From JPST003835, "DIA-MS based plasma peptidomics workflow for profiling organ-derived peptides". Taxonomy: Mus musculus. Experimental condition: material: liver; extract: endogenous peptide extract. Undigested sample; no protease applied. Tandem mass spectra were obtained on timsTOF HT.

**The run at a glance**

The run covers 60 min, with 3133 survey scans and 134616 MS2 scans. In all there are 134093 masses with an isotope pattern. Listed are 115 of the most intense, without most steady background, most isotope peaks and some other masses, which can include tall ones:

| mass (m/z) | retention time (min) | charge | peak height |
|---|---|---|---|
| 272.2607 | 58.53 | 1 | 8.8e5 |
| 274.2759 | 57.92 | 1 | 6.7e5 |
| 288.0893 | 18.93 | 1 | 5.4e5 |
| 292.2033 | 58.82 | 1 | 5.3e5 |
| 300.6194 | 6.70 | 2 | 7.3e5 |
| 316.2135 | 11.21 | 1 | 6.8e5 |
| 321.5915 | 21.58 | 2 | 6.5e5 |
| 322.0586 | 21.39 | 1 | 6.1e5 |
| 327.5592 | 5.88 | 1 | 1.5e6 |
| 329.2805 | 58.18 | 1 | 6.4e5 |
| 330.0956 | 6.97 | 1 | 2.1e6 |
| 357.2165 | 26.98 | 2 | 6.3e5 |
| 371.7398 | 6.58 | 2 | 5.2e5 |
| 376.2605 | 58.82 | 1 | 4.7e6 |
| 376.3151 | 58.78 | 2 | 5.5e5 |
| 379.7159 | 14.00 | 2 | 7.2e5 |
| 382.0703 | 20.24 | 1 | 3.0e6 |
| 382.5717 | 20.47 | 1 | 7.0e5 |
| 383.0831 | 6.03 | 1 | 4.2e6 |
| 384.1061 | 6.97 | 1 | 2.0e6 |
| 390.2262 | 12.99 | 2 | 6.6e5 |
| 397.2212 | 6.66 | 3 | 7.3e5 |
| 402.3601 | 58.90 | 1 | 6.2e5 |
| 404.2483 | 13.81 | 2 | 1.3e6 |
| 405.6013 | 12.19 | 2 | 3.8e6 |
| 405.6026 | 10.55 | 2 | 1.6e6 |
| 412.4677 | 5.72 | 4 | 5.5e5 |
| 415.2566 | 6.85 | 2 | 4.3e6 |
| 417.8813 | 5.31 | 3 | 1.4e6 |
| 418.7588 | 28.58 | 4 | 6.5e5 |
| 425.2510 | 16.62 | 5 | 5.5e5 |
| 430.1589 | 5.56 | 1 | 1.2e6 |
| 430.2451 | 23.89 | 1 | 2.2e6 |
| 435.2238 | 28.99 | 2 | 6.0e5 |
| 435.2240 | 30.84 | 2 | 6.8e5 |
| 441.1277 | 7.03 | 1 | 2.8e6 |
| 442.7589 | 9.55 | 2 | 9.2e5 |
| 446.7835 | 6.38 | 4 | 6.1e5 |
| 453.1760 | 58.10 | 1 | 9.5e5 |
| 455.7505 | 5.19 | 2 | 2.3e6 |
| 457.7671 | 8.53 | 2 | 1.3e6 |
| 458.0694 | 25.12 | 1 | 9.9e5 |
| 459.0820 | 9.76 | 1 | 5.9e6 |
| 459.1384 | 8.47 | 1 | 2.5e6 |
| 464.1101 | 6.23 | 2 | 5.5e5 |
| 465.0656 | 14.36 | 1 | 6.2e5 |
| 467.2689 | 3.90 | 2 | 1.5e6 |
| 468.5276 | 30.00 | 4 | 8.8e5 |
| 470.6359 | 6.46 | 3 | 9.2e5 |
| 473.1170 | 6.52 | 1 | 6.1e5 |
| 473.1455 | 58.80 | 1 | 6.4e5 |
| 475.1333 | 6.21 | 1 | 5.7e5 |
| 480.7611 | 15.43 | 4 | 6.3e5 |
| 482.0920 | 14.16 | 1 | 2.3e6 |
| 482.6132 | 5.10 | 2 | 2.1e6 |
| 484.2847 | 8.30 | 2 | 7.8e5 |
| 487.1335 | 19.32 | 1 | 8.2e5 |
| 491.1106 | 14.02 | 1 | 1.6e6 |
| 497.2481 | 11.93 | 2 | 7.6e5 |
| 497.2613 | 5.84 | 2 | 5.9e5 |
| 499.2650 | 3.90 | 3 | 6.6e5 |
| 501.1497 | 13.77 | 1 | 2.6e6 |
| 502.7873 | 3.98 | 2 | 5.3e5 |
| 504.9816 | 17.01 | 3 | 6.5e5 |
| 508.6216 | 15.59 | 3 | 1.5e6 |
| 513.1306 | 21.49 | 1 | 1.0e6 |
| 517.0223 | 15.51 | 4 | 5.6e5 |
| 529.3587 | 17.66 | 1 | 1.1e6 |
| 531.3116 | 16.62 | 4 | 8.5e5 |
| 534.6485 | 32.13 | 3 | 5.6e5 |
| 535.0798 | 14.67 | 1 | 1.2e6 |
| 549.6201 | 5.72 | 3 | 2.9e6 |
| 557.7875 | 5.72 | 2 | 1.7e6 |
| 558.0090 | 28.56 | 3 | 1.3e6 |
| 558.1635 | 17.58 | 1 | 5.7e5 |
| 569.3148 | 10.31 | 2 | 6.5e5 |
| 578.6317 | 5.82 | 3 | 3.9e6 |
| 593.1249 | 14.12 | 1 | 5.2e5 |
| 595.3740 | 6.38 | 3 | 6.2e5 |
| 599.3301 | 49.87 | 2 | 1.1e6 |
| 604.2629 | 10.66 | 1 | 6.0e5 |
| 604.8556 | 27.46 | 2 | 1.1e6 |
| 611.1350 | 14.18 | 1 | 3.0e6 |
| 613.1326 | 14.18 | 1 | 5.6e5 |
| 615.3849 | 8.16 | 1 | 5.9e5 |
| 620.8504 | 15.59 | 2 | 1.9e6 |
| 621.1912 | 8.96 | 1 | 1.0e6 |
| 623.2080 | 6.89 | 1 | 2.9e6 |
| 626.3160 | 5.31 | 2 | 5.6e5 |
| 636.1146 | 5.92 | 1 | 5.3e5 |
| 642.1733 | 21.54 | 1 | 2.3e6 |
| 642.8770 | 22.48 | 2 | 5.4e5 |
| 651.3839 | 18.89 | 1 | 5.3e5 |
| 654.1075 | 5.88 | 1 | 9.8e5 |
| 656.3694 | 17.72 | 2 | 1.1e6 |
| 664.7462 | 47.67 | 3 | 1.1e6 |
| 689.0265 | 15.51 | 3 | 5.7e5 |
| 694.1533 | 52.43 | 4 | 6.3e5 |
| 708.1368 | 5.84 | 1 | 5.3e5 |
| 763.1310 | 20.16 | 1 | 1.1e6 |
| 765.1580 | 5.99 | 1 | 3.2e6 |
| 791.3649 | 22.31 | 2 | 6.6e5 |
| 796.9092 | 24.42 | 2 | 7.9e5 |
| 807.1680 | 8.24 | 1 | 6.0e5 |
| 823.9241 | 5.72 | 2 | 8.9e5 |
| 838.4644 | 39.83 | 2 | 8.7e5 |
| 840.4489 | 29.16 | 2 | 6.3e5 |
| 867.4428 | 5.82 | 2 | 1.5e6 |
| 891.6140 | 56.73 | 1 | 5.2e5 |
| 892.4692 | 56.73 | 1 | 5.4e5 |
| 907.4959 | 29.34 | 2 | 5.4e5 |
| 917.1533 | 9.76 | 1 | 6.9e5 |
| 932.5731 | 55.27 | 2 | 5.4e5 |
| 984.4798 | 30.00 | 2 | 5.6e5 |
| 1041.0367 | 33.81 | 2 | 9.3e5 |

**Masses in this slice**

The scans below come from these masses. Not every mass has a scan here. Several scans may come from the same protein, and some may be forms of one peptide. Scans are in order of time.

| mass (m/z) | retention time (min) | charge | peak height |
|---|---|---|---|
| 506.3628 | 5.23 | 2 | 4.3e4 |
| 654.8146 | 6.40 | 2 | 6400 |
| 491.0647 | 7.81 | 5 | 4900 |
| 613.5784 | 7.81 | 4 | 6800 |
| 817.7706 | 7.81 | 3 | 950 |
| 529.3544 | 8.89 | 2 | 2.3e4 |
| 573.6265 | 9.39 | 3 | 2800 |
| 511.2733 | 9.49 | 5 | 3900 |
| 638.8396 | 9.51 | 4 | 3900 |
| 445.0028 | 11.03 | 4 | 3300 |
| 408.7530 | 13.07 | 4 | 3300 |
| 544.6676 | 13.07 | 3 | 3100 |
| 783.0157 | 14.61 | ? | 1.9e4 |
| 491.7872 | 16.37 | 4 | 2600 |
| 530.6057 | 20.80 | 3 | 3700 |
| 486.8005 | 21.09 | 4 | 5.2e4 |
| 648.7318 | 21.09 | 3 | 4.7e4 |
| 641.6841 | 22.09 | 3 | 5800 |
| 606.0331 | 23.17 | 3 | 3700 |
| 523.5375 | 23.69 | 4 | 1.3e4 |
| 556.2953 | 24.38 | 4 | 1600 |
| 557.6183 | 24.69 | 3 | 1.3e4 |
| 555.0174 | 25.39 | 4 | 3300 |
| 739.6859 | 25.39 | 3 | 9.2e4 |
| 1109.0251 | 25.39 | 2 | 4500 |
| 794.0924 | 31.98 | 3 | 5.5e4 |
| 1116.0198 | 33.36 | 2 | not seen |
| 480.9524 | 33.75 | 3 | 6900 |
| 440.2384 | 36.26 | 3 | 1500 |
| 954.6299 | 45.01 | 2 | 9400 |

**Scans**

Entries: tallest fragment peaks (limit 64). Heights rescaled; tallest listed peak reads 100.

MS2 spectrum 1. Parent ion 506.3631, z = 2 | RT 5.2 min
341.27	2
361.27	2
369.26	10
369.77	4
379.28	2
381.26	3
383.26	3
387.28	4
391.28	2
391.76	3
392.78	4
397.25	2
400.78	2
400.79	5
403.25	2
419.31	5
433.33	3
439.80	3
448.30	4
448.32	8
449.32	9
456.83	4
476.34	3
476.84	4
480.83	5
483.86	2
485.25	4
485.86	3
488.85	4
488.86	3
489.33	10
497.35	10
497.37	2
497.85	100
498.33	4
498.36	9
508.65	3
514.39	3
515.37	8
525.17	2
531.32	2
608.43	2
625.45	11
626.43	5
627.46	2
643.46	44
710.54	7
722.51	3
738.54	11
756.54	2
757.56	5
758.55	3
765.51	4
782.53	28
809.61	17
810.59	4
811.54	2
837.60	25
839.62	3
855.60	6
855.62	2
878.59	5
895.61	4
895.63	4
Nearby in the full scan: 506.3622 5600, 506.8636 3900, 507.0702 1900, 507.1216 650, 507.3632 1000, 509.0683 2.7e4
Peak identities: 387.28 = y3+, 515.37 = y4+, 643.46 = y5+, 456.83 = y7++, 369.26 = b3+, 497.35 = b4+, 625.45 = b5+, 738.54 = b6+, 369.77 = b6++, 837.60 = b7+, 419.31 = b7++, 782.53 = y6-NH3+, 895.63 = y7-NH3+, 448.32 = y7-NH3++, 608.43 = b5-NH3+, 341.27 = a3+, 710.54 = a6+, 809.61 = a7+, 497.85 = prec-NH3++
Assignment: VIRKKLVR [very high]
Source protein: Endoplasmin (Hsp90b1, P08113)

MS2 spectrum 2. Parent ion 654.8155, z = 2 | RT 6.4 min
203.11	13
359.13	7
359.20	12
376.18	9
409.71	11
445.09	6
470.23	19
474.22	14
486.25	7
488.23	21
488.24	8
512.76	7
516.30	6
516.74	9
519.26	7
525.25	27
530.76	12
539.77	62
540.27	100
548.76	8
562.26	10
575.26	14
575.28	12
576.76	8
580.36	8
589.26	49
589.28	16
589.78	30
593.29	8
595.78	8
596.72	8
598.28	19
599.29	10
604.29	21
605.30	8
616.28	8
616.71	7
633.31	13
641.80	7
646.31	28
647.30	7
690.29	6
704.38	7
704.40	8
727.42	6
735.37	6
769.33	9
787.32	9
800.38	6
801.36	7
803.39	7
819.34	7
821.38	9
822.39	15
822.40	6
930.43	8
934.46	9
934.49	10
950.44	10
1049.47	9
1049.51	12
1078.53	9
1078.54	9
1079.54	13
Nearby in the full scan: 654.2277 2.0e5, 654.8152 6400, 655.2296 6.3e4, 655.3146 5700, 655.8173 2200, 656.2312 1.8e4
Peak identities: 376.18 = y3+, 633.31 = y5+, 821.38 = y7+, 950.44 = y8+, 1078.53 = y9+, 539.77 = y9++, 604.29 = y10++, 359.20 = b3+, 488.23 = b4+, 575.26 = b5+, 589.26 = b10++, 486.25 = y4-H2O+, 616.28 = y5-NH3+, 803.39 = y7-H2O+, 530.76 = y9-H2O++, 595.78 = y10-NH3++, 470.23 = b4-H2O+, 203.11 = a2+, 646.31 = prec-NH3++, 474.22 = EKES internal
Assignment: TEKESTEKDEL [very high]
Source protein: Endoplasmin (Hsp90b1, P08113)

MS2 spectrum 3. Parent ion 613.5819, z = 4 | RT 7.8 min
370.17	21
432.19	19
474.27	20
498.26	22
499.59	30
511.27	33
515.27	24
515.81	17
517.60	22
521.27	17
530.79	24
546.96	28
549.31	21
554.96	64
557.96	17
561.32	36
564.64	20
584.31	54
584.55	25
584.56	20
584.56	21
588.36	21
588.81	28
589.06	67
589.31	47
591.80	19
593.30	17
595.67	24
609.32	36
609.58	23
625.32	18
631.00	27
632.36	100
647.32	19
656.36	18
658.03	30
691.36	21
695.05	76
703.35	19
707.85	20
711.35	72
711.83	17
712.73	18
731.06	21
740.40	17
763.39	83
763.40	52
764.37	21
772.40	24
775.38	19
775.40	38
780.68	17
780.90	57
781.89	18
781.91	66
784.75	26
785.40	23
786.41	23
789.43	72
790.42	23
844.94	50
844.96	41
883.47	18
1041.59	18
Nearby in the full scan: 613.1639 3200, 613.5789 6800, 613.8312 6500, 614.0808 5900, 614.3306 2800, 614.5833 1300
Peak identities: 370.17 = y3+, 498.26 = y4+, 789.43 = y6+, 515.81 = y8++, 780.90 = y13++, 844.96 = y14++, 631.00 = y16+++, 784.75 = y20+++, 561.32 = b5+, 632.36 = b6+, 763.39 = b7+, 711.35 = b13++, 775.40 = b14++, 554.96 = b15+++, 609.32 = b16+++, 740.40 = b19+++, 772.40 = y6-NH3+
Assignment: VARYAAMKEGSQEKIYKKHDV [very high]
Source protein: Corrinoid adenosyltransferase MMAB (Mmab, Q9D273)

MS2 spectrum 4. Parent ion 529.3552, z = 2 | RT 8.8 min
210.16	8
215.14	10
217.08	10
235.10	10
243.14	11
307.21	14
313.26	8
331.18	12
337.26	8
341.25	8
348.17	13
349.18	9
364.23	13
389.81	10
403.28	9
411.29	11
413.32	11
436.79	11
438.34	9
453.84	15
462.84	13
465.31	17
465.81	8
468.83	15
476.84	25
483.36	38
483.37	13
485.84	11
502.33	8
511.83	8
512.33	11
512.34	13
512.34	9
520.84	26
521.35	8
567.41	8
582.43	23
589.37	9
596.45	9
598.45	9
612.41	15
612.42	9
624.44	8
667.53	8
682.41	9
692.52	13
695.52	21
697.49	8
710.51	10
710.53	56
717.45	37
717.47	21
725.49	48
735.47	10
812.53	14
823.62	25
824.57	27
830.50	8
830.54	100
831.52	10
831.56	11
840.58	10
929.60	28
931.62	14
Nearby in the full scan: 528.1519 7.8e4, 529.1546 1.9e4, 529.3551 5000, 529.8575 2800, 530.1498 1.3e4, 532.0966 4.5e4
Peak identities: 235.10 = y2+, 348.17 = y3+, 717.45 = y6+, 830.54 = y7+, 929.60 = y8+, 465.31 = y8++, 710.53 = b6+, 823.62 = b7+, 476.84 = b8++, 217.08 = y2-H2O+, 812.53 = y7-H2O+, 210.16 = b2-H2O+, 692.52 = b6-H2O+, 313.26 = a3+, 520.84 = prec-NH3++, 483.36 = IKKI internal
Assignment: KVIKKILES [very high]
Source protein: Platelet factor 4 (Pf4, Q9Z126)

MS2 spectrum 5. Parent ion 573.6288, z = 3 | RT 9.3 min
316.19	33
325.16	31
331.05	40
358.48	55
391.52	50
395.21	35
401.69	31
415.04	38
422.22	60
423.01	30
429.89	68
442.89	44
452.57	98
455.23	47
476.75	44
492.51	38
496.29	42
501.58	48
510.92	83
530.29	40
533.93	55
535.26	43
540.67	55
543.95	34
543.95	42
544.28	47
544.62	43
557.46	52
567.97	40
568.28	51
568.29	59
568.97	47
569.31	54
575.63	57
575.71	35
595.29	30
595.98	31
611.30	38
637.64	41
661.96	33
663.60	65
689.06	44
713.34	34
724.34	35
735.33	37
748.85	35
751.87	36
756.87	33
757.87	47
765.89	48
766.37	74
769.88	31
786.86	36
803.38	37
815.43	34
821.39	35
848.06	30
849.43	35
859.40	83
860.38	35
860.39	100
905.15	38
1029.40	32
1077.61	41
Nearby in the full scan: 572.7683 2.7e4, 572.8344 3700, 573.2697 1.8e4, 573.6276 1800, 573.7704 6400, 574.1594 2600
Peak identities: 530.29 = y5+, 815.43 = y7+, 476.75 = y8++, 595.29 = b9++, 765.89 = b12++, 756.87 = b12-H2O++
Assignment: KSRHEEHERPPFVA [high]
Source protein: Cytochrome c oxidase subunit 6A1, mitochondrial (Cox6a1, P43024)

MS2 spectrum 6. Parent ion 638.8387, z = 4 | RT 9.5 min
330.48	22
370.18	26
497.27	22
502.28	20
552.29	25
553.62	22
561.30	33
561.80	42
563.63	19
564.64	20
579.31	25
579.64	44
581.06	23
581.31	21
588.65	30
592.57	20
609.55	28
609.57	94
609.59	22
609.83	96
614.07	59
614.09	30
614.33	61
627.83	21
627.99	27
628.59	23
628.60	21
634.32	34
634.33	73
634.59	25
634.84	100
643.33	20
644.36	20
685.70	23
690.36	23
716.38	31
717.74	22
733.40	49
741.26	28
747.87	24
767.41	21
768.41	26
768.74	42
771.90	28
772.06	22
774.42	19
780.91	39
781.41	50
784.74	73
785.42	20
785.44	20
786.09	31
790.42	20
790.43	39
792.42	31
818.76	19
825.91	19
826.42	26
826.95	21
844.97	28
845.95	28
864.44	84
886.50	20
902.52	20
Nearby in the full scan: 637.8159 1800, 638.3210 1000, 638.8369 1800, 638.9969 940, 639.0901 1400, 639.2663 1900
Against scan 3, the neutral mass is about 101.03 Da heavier. The peaks in common include scan 3's y3+, y13++ and y20+++. Shifted by that mass, divided by the ion's charge: that scan's b6+ to 733.40 (b7+ here), b14++ to 825.91 (b15++ here), b15+++ to 588.65 (b16+++ here).
Peak identities: 370.18 = y3+, 902.52 = y7+, 644.36 = y10++, 716.38 = y12++, 780.91 = y13++, 563.63 = y14+++, 784.74 = y20+++, 733.40 = b7+, 864.44 = b8+, 561.30 = b10++, 825.91 = b15++, 588.65 = b16+++, 685.70 = b18+++, 771.90 = y13-H2O++, 552.29 = b10-H2O++, 634.33 = prec-H2O++++, 634.59 = prec-NH3++++, 561.80 = b10++ isotope, 781.41 = y13++ isotope, 826.42 = b15++ isotope
Assignment: TVARYAAMKEGSQEKIYKKHDV [high]
Source protein: Corrinoid adenosyltransferase MMAB (Mmab, Q9D273)

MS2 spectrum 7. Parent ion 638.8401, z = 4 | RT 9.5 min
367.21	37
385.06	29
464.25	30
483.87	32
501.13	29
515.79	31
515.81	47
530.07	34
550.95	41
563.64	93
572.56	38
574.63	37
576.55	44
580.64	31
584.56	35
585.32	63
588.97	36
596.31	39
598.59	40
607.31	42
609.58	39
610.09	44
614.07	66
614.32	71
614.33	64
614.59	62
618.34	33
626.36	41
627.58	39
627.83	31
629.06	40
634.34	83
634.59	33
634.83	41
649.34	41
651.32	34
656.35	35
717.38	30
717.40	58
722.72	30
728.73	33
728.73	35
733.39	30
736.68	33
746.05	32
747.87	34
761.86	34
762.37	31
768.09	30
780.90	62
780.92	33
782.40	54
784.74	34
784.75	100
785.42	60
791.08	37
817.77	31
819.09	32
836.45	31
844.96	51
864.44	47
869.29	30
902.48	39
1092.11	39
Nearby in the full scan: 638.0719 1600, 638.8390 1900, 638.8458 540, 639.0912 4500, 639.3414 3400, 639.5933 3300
The same precursor as scan 6 and at about the same time. Recurring here: that scan's b7+, b8+, y13++, y14+++ and y20+++.
Peak identities: 626.36 = y5+, 515.81 = y8++, 780.90 = y13++, 844.96 = y14++, 563.64 = y14+++, 607.31 = y15+++, 784.74 = y20+++, 817.77 = y21+++, 733.39 = b7+, 367.21 = b7++, 864.44 = b8+, 761.86 = b14++, 550.95 = b15+++, 836.45 = y14-NH3++, 634.34 = prec-H2O++++, 634.59 = prec-NH3++++
Assignment: TVARYAAMKEGSQEKIYKKHDV [high]
Source protein: Corrinoid adenosyltransferase MMAB (Mmab, Q9D273)

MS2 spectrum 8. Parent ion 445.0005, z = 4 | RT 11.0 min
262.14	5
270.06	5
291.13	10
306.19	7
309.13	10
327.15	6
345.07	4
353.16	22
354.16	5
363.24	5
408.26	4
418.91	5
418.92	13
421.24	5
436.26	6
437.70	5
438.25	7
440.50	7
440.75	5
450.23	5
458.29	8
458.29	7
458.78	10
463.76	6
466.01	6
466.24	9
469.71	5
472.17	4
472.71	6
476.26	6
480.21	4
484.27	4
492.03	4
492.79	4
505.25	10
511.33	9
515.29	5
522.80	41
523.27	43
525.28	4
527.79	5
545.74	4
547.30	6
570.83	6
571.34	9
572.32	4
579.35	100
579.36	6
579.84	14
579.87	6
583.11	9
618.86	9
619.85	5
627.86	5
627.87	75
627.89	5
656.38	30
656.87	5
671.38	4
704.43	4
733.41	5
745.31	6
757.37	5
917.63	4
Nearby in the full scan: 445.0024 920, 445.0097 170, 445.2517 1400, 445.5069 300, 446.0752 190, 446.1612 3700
Peak identities: 458.29 = y7++, 522.80 = y8++, 579.35 = y9++, 627.87 = y10++, 418.91 = y10+++, 656.38 = y11++, 547.30 = y14+++, 353.16 = b3+, 466.24 = b4+, 523.27 = b5+, 262.14 = b5++, 733.41 = b7+, 570.83 = y9-NH3++, 618.86 = y10-H2O++, 505.25 = b5-H2O+, 438.25 = a4+, 440.50 = prec-H2O++++, 440.75 = prec-NH3++++, 571.34 = y9-NH3++ isotope
Assignment: HTNLGPLETKRQNLR [very high]
Source protein: Complement component C8 alpha chain (C8a, Q8K182)

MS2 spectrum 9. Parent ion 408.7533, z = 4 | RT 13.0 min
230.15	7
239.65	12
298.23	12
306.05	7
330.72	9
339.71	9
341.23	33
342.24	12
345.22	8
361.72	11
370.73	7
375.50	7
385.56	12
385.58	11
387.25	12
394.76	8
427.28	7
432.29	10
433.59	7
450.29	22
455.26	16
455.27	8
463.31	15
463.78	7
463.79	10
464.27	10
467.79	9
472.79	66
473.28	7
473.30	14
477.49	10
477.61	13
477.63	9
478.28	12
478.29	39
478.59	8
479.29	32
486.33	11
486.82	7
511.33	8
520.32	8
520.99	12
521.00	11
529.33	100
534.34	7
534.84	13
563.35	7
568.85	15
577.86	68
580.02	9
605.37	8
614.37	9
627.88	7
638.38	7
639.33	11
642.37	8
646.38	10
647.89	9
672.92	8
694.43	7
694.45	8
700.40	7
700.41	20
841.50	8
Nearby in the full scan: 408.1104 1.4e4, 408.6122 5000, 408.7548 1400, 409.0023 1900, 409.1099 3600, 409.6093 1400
Peak identities: 472.79 = y8++, 529.33 = y9++, 577.86 = y10++, 646.38 = y11++, 520.99 = y13+++, 341.23 = b3+, 478.29 = b4+, 239.65 = b4++, 230.15 = b6+++, 700.41 = y6-NH3+, 463.78 = y8-H2O++, 464.27 = y8-NH3++, 520.32 = y9-H2O++, 568.85 = y10-H2O++, 450.29 = a4+
Assignment: ALRHPIQVSRRLVS [high]
Source protein: ATPase family AAA domain-containing protein 3A (Atad3a, Q925I1)

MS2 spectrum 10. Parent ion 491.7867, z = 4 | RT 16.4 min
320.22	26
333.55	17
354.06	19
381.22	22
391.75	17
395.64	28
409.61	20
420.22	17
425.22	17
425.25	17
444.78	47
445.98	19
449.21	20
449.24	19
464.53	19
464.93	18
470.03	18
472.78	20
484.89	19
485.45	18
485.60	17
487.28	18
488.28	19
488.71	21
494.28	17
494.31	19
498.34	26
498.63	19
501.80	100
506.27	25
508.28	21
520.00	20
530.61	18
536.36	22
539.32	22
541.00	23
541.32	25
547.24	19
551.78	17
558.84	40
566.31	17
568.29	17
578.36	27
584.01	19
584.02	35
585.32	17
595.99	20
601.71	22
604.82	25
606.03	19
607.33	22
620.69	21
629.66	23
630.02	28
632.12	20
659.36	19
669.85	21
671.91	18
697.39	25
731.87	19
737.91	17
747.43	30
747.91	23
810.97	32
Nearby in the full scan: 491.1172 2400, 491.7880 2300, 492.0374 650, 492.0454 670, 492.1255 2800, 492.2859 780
Peak identities: 498.34 = y4+, 444.78 = y7++, 501.80 = y8++, 810.97 = y13++, 425.22 = b7++, 737.91 = y12-H2O++, 487.28 = prec-H2O++++
Assignment: SQKKTFEINPRHPLIR [high]
Source protein: Endoplasmin (Hsp90b1, P08113)

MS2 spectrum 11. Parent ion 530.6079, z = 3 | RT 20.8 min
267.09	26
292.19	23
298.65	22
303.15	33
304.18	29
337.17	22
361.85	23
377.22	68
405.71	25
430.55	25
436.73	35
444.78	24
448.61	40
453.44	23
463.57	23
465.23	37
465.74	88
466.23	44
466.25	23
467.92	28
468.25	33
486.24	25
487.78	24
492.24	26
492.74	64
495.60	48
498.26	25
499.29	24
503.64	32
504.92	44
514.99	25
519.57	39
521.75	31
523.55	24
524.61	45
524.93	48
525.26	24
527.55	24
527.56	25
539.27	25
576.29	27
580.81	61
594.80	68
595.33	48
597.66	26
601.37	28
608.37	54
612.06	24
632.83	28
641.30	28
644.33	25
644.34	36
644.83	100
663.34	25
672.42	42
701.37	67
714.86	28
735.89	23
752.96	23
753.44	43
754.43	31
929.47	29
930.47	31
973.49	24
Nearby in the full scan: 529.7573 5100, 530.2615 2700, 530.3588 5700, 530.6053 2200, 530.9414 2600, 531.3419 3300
Peak identities: 303.15 = y2+, 539.27 = y4+, 576.29 = y9++, 644.83 = y10++, 701.37 = y11++, 595.33 = b5+, 594.80 = b10++, 644.34 = b11++, 524.61 = prec-H2O+++, 524.93 = prec-NH3+++
Assignment: STLHRPMDLHVFH [very high]
Source protein: Prolow-density lipoprotein receptor-related protein 1 (Lrp1, Q91ZX7)

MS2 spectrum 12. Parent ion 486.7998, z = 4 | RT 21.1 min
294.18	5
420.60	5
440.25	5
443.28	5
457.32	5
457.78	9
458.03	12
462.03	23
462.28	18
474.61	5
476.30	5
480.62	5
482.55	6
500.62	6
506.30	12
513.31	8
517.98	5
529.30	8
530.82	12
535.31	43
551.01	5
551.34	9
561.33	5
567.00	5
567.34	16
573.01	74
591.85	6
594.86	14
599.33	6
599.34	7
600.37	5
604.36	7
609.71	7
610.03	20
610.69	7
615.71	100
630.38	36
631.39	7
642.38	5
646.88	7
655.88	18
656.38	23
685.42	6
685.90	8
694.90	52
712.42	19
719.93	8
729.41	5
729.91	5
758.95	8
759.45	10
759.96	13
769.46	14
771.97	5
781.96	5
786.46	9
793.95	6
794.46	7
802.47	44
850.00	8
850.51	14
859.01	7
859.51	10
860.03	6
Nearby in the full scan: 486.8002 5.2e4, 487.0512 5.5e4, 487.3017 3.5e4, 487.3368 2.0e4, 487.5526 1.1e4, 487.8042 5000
Peak identities: 294.18 = y2+, 530.82 = y8++, 594.86 = y9++, 630.38 = y10++, 420.60 = y10+++, 694.90 = y11++, 758.95 = y12++, 506.30 = y12+++, 802.47 = y13++, 859.01 = y14++, 573.01 = y14+++, 615.71 = y15+++, 462.03 = y15++++, 685.42 = b6+, 769.46 = b13++, 513.31 = b13+++, 551.01 = b14+++, 759.45 = y6-NH3+, 685.90 = y11-H2O++, 793.95 = y13-NH3++, 850.00 = y14-H2O++, 850.51 = y14-NH3++, 482.55 = prec-NH3++++, 457.32 = KLSK internal, 462.28 = y15++++ isotope, 551.34 = b14+++ isotope, 794.46 = y13-NH3++ isotope, 859.51 = y14++ isotope
Assignment: VKLSKEAKQRLQQLFK [very high]
Source protein: Mitochondrial import receptor subunit TOM7 homolog (Tomm7, Q9D173)

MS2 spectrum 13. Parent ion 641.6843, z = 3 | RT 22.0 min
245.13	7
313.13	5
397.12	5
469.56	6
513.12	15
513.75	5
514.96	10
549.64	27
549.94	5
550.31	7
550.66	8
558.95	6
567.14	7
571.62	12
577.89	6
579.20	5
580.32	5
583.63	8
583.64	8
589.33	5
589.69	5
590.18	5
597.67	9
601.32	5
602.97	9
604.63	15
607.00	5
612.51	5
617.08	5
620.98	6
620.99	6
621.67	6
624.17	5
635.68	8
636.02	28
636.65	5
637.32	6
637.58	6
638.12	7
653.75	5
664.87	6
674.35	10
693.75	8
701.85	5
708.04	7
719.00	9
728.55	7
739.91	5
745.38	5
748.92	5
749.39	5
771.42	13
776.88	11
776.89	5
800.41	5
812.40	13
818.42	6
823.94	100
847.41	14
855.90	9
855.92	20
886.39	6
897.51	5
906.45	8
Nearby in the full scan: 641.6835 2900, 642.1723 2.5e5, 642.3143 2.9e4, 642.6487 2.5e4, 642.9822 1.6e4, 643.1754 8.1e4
Peak identities: 897.51 = y7+, 823.94 = y14++, 549.64 = y14+++, 748.92 = b12++, 739.91 = b12-H2O++, 635.68 = prec-H2O+++, 636.02 = prec-NH3+++
Assignment: YIPNRGPLDKWRALHS [low]
Source protein: Large ribosomal subunit protein uL16 (Rpl10, Q6ZWV3), if the peptide is right

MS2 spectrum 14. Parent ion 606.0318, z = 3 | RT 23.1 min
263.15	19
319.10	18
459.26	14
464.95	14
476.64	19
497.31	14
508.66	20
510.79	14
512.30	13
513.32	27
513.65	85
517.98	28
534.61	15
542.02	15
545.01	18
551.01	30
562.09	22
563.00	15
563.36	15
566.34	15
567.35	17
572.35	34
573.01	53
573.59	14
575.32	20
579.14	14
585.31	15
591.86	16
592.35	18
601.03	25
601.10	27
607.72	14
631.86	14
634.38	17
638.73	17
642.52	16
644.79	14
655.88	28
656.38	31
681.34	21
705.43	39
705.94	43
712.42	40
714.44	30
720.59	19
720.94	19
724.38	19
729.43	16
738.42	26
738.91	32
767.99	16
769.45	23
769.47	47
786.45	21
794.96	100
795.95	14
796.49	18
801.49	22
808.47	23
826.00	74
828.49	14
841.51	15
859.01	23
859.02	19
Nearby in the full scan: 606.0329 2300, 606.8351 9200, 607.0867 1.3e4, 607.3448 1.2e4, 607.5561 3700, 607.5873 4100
Compared with scan 12, this peptide measures about 128.10 Da lighter. Shared peaks include that scan's b13++. Moved by the same mass, divided by the ion's charge: scan 12's y10++ to 566.34 (y9++ here), y13++ to 738.42 (y12++ here), y14++ to 794.96 (y13++ here), y15+++ to 573.01 (y14+++ here).
Peak identities: 566.34 = y9++, 738.42 = y12++, 794.96 = y13++, 859.01 = y14++, 573.01 = y14+++, 705.43 = b12++, 769.47 = b13++, 826.00 = b14++, 786.45 = y13-NH3++, 705.94 = b12++ isotope, 738.91 = y12++ isotope
Assignment: VKLSKEAKQRLQQLF [very high]
Source protein: Mitochondrial import receptor subunit TOM7 homolog (Tomm7, Q9D173)

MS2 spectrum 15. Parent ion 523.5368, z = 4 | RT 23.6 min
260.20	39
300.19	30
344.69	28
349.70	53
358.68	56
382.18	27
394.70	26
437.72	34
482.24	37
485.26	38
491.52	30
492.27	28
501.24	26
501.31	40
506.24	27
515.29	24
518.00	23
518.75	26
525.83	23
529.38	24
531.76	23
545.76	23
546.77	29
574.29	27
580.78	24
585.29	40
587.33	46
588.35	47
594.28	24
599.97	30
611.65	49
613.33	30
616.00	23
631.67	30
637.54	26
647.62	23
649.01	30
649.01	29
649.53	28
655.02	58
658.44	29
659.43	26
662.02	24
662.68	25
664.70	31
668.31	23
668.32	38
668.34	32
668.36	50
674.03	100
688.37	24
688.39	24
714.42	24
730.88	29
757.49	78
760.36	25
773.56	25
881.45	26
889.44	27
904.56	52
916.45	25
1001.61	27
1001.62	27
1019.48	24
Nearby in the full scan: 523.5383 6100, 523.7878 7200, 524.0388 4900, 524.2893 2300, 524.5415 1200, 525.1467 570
Peak identities: 260.20 = y2+, 529.38 = y4+, 757.49 = y6+, 904.56 = y7+, 1001.61 = y8+, 501.31 = y8++, 588.35 = y10++, 688.39 = y12++, 655.02 = y17+++, 491.52 = y17++++, 674.03 = y18+++, 587.33 = b6+, 358.68 = b7++, 916.45 = b9+, 545.76 = b11++, 594.28 = b12++, 649.01 = b18+++, 585.29 = b12-H2O++
Assignment: AGSSRKEAESSPFVERLLK [very high]
Source protein: Endoplasmin (Hsp90b1, P08113)

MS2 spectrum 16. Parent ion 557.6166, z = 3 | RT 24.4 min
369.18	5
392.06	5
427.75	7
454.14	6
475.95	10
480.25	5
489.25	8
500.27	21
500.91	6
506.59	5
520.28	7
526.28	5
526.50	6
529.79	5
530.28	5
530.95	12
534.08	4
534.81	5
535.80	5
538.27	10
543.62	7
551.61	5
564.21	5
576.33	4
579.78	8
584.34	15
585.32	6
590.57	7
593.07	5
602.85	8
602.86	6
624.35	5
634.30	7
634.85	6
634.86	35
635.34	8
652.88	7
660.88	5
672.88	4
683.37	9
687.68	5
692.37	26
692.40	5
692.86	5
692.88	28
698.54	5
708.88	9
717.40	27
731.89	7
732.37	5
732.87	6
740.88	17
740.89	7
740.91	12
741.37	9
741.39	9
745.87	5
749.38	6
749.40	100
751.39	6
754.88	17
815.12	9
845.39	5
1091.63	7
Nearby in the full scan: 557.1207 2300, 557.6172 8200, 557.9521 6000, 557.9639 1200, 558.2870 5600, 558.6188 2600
Peak identities: 534.81 = y8++, 584.34 = y9++, 634.86 = y10++, 692.37 = y11++, 749.40 = y12++, 602.86 = y10-CH4SO++, 683.37 = y11-H2O++, 717.40 = y12-CH4SO++, 740.88 = y12-NH3++, 551.61 = prec-H2O+++, 692.88 = y11++ isotope
Assignment: (ac)-MNDTVTIRTRKFM(ox) [low]; else (ac)-MNDTVTLRTRKFM(ox) [very low]
These differ only by I and L, which have the same mass.
Source protein: Small ribosomal subunit protein eS24 (Rps24, P62849)

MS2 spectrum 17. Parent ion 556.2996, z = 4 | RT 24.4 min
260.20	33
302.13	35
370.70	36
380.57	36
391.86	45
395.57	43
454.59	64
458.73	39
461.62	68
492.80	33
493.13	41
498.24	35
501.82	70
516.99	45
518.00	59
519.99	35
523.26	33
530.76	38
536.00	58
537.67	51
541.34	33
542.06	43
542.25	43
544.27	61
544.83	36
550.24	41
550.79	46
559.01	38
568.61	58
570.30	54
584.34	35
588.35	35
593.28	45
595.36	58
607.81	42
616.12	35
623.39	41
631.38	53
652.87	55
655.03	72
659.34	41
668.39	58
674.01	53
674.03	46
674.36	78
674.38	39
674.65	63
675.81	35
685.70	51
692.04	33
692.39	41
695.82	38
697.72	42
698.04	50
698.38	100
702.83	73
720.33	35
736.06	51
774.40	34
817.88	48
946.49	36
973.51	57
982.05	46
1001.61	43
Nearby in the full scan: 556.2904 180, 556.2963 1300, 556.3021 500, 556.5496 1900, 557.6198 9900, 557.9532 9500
Relative to scan 15, the neutral mass is about 131.05 Da heavier. Shared peaks include that scan's y2+, y8+, y10++, y17+++ and y18+++.
Peak identities: 260.20 = y2+, 1001.61 = y8+, 544.83 = y9++, 588.35 = y10++, 652.87 = y11++, 982.05 = y17++, 655.03 = y17+++, 674.03 = y18+++, 697.72 = y19+++, 492.80 = y8-NH3++, 973.51 = y17-NH3++
Assignment: MAGSSRKEAESSPFVERLLK [high]
Source protein: Endoplasmin (Hsp90b1, P08113)

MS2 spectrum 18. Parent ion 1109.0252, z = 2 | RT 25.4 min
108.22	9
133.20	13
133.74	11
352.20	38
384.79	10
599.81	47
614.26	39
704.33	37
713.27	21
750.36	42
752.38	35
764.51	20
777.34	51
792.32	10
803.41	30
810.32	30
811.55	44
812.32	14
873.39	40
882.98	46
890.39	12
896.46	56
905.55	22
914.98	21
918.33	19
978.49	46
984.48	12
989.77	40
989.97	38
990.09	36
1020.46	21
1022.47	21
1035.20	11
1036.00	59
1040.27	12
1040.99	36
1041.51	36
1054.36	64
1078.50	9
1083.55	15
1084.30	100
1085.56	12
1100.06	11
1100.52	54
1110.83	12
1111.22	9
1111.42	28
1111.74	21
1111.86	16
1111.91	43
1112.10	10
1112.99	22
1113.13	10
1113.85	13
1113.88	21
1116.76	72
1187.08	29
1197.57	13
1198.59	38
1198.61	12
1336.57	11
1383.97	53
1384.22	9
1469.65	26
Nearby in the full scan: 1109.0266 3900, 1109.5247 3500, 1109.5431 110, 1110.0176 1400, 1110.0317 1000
Peak identities: 713.27 = y6+, 810.32 = y7+, 1020.46 = y9+, 989.97 = y17++, 352.20 = b3+, 750.36 = b6+, 984.48 = b8+, 1083.55 = b9+, 1197.57 = b10+, 803.41 = b14++, 1100.52 = prec-NH3++
Assignment: HTLFHNPHVNPLPTGYEDE [very high]
Source protein: Cytochrome c oxidase subunit 6A1, mitochondrial (Cox6a1, P43024)

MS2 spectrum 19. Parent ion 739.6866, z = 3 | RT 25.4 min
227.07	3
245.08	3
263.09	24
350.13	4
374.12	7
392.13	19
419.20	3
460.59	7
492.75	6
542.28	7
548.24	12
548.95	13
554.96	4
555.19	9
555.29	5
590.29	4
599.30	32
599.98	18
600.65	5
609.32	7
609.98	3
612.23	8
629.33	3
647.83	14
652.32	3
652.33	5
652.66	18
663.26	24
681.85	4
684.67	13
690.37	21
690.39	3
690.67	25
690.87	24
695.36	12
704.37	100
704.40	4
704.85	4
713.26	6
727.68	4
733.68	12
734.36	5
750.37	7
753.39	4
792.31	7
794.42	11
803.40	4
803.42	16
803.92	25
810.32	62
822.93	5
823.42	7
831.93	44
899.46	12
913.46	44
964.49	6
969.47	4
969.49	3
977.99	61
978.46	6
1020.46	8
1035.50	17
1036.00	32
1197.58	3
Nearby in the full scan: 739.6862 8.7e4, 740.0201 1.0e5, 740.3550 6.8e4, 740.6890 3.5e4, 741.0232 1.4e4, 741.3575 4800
The same neutral mass as scan 18, in a different charge state and at about the same time. Shared peaks include scan 18's b6+, b10+, b14++, y6+, y7+ and y9+.
Peak identities: 263.09 = y2+, 392.13 = y3+, 555.19 = y4+, 612.23 = y5+, 713.26 = y6+, 810.32 = y7+, 1020.46 = y9+, 734.36 = y13++, 750.37 = b6+, 492.75 = b8++, 542.28 = b9++, 1197.58 = b10+, 599.30 = b10++, 647.83 = b11++, 704.37 = b12++, 803.42 = b14++, 831.93 = b15++, 913.46 = b16++, 977.99 = b17++, 1035.50 = b18++, 245.08 = y2-H2O+, 374.12 = y3-H2O+, 792.31 = y7-H2O+, 590.29 = b10-H2O++, 695.36 = b12-H2O++, 794.42 = b14-H2O++, 822.93 = b15-H2O++, 823.42 = b15-NH3++, 969.47 = b17-NH3++, 733.68 = prec-H2O+++, 350.13 = GYE internal, 419.20 = PTGY internal, 548.24 = PTGYE internal, 663.26 = PTGYED internal, 803.92 = b14++ isotope, 1036.00 = b18++ isotope
Assignment: HTLFHNPHVNPLPTGYEDE [very high]
Source protein: Cytochrome c oxidase subunit 6A1, mitochondrial (Cox6a1, P43024)

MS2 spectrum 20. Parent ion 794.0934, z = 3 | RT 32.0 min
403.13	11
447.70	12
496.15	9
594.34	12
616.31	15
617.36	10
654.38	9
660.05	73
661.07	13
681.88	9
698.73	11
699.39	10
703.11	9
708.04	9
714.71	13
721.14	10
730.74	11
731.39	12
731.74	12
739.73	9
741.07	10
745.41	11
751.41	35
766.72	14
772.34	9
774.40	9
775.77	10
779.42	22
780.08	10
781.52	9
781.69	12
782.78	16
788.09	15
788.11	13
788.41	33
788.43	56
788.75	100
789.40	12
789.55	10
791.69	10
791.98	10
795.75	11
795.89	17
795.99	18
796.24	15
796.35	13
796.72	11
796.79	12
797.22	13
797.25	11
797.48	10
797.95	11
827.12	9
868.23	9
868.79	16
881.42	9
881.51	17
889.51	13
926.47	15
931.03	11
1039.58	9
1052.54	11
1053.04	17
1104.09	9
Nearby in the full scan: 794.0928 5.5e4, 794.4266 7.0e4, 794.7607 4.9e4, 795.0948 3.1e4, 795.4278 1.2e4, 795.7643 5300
Peak identities: 889.51 = y14++, 660.05 = y16+++, 1104.09 = y18++, 403.13 = b3+, 926.47 = b15++, 1052.54 = b17-NH3++, 788.09 = prec-H2O+++, 788.41 = prec-NH3+++, 1053.04 = b17-NH3++ isotope
Assignment: (ac)-MNDTVTIRTRKFMTNRLLQ [low]; else (ac)-MNDTVTLRTRKFMTNRLLQ [very low]
These differ only by I and L, which have the same mass.
Source protein: Small ribosomal subunit protein eS24 (Rps24, P62849), if the peptide is right

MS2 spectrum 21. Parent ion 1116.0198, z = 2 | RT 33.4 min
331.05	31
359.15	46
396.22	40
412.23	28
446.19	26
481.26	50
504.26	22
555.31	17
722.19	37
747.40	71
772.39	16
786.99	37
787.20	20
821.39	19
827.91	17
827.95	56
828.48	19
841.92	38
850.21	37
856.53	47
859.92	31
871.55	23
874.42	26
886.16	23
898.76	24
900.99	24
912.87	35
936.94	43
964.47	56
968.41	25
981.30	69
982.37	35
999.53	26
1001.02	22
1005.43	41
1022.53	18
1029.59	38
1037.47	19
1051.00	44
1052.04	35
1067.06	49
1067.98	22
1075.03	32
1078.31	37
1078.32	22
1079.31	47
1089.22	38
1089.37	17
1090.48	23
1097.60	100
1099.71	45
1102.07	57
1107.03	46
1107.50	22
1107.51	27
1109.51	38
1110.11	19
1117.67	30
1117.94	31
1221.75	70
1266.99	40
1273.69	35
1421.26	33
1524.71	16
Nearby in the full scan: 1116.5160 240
Peak identities: 359.15 = y3+, 446.19 = y4+, 772.39 = y7+, 1107.51 = y10+, 874.42 = b7+, 1037.47 = b8+, 936.94 = b16++, 1107.03 = prec-H2O++, 1107.50 = prec-NH3++
Assignment: YPDENVRYSFSTVNLSPEN [high]
Source protein: Expressed sequence AI182371 (AI182371, A2AS37)

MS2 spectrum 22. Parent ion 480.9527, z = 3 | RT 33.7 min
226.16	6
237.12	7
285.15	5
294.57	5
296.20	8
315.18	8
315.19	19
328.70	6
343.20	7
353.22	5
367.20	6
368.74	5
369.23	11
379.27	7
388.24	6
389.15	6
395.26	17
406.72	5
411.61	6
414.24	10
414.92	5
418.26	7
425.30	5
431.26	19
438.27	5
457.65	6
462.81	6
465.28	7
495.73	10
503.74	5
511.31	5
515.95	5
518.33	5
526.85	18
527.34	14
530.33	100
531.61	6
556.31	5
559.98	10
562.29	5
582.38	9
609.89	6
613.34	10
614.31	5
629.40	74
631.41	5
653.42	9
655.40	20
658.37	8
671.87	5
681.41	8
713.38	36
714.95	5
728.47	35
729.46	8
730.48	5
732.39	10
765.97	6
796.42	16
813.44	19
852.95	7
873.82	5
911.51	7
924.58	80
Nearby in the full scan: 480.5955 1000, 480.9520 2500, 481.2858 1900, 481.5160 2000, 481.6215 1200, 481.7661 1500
Peak identities: 431.26 = y4+, 530.33 = y5+, 629.40 = y6+, 728.47 = y7+, 924.58 = y9+, 526.85 = y10++, 655.40 = y12++, 614.31 = b5+, 713.38 = b6+, 406.72 = b7++, 911.51 = b8+, 414.24 = y4-NH3+, 518.33 = y10-NH3++, 226.16 = KP internal, 285.15 = NGL internal, 296.20 = PVV internal, 395.26 = PVVV internal
Assignment: MAWKPVVVVNGLK [very high]
Source protein: Cytochrome P450 2D26 (Cyp2d26, Q8CIM7)

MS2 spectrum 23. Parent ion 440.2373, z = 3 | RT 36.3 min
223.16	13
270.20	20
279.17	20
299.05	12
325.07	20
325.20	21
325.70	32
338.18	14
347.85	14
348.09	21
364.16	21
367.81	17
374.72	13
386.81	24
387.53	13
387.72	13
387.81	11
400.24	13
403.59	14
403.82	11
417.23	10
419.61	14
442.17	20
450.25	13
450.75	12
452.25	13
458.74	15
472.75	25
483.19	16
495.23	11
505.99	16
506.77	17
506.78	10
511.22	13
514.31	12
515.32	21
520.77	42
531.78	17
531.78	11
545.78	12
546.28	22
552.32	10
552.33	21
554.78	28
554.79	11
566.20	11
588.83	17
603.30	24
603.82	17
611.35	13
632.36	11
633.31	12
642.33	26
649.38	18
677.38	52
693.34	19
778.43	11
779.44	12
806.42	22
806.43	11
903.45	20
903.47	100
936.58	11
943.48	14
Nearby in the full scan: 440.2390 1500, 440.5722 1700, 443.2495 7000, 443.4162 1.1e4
Peak identities: 279.17 = y2+, 642.33 = y5+, 554.78 = y8++, 514.31 = b4+, 677.38 = b5+, 387.72 = b6++, 903.47 = b7+, 452.25 = b7++, 520.77 = b8++, 545.78 = y8-H2O++, 649.38 = a5+, 364.16 = PEH internal
Assignment: PLRFYPEHFL [very high]
Source protein: Cytochrome P450 2D26 (Cyp2d26, Q8CIM7)

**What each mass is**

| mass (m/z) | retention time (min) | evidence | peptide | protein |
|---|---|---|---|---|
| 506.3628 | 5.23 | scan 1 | VIRKKLVR | Hsp90b1 |
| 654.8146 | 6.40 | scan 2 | TEKESTEKDEL | Hsp90b1 |
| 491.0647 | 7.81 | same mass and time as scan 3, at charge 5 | VARYAAMKEGSQEKIYKKHDV | Mmab |
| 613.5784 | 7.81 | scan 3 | VARYAAMKEGSQEKIYKKHDV | Mmab |
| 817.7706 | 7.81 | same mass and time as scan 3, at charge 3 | VARYAAMKEGSQEKIYKKHDV | Mmab |
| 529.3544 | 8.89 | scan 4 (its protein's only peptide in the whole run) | KVIKKILES | Pf4 (rests on one peptide) |
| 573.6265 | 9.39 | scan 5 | KSRHEEHERPPFVA | Cox6a1 |
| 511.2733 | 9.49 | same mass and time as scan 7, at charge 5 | TVARYAAMKEGSQEKIYKKHDV | Mmab |
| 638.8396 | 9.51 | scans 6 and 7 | TVARYAAMKEGSQEKIYKKHDV | Mmab |
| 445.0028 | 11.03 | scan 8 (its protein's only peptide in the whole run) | HTNLGPLETKRQNLR | C8a (rests on one peptide) |
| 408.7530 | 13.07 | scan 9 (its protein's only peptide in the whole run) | ALRHPIQVSRRLVS | Atad3a (rests on one peptide) |
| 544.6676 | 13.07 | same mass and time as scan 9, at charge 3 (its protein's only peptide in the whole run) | ALRHPIQVSRRLVS | Atad3a (rests on one peptide) |
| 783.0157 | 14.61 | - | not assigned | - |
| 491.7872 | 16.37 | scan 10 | SQKKTFEINPRHPLIR | Hsp90b1 |
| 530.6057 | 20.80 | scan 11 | STLHRPMDLHVFH | Lrp1 |
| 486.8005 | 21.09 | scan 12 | VKLSKEAKQRLQQLFK | Tomm7 |
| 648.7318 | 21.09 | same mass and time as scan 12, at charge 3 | VKLSKEAKQRLQQLFK | Tomm7 |
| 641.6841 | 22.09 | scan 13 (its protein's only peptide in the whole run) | YIPNRGPLDKWRALHS (uncertain) | Rpl10, if the peptide is right (rests on one peptide) |
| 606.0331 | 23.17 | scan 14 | VKLSKEAKQRLQQLF | Tomm7 |
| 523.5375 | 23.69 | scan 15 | AGSSRKEAESSPFVERLLK | Hsp90b1 |
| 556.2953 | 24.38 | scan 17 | MAGSSRKEAESSPFVERLLK | Hsp90b1 |
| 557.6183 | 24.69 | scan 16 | (ac)-MNDTVTIRTRKFM(ox) (I or L uncertain) | Rps24 |
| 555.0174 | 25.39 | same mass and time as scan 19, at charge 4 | HTLFHNPHVNPLPTGYEDE | Cox6a1 |
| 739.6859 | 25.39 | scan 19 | HTLFHNPHVNPLPTGYEDE | Cox6a1 |
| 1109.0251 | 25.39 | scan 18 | HTLFHNPHVNPLPTGYEDE | Cox6a1 |
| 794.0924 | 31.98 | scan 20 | (ac)-MNDTVTIRTRKFMTNRLLQ (only a guess) | Rps24, if the peptide is right |
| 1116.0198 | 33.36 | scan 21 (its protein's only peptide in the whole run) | YPDENVRYSFSTVNLSPEN | Expressed sequence AI182371 (A2AS37) (rests on one peptide) |
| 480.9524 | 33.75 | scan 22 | MAWKPVVVVNGLK | Cyp2d26 |
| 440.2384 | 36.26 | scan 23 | PLRFYPEHFL | Cyp2d26 |
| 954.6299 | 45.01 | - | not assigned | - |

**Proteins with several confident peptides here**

- Scans 1, 2, 10, 15 and 17: 5 peptides of Endoplasmin (Hsp90b1, P08113). These scans cover residues 459-466, 541-560, 680-695 and 792-802 of its 802 residues.
- Scans 3, 6 and 7: 2 peptides of Corrinoid adenosyltransferase MMAB (Mmab, Q9D273). These scans cover residues 216-237 of its 237 residues.
- Scans 5, 18 and 19: 2 peptides of Cytochrome c oxidase subunit 6A1, mitochondrial (Cox6a1, P43024). These scans cover residues 62-75 and 93-111 of its 111 residues.
- Scans 12 and 14: 2 peptides of Mitochondrial import receptor subunit TOM7 homolog (Tomm7, Q9D173). These scans cover residues 2-17 of its 55 residues.
- Scans 22 and 23: 2 peptides of Cytochrome P450 2D26 (Cyp2d26, Q8CIM7). These scans cover residues 76-88 and 415-424 of its 500 residues.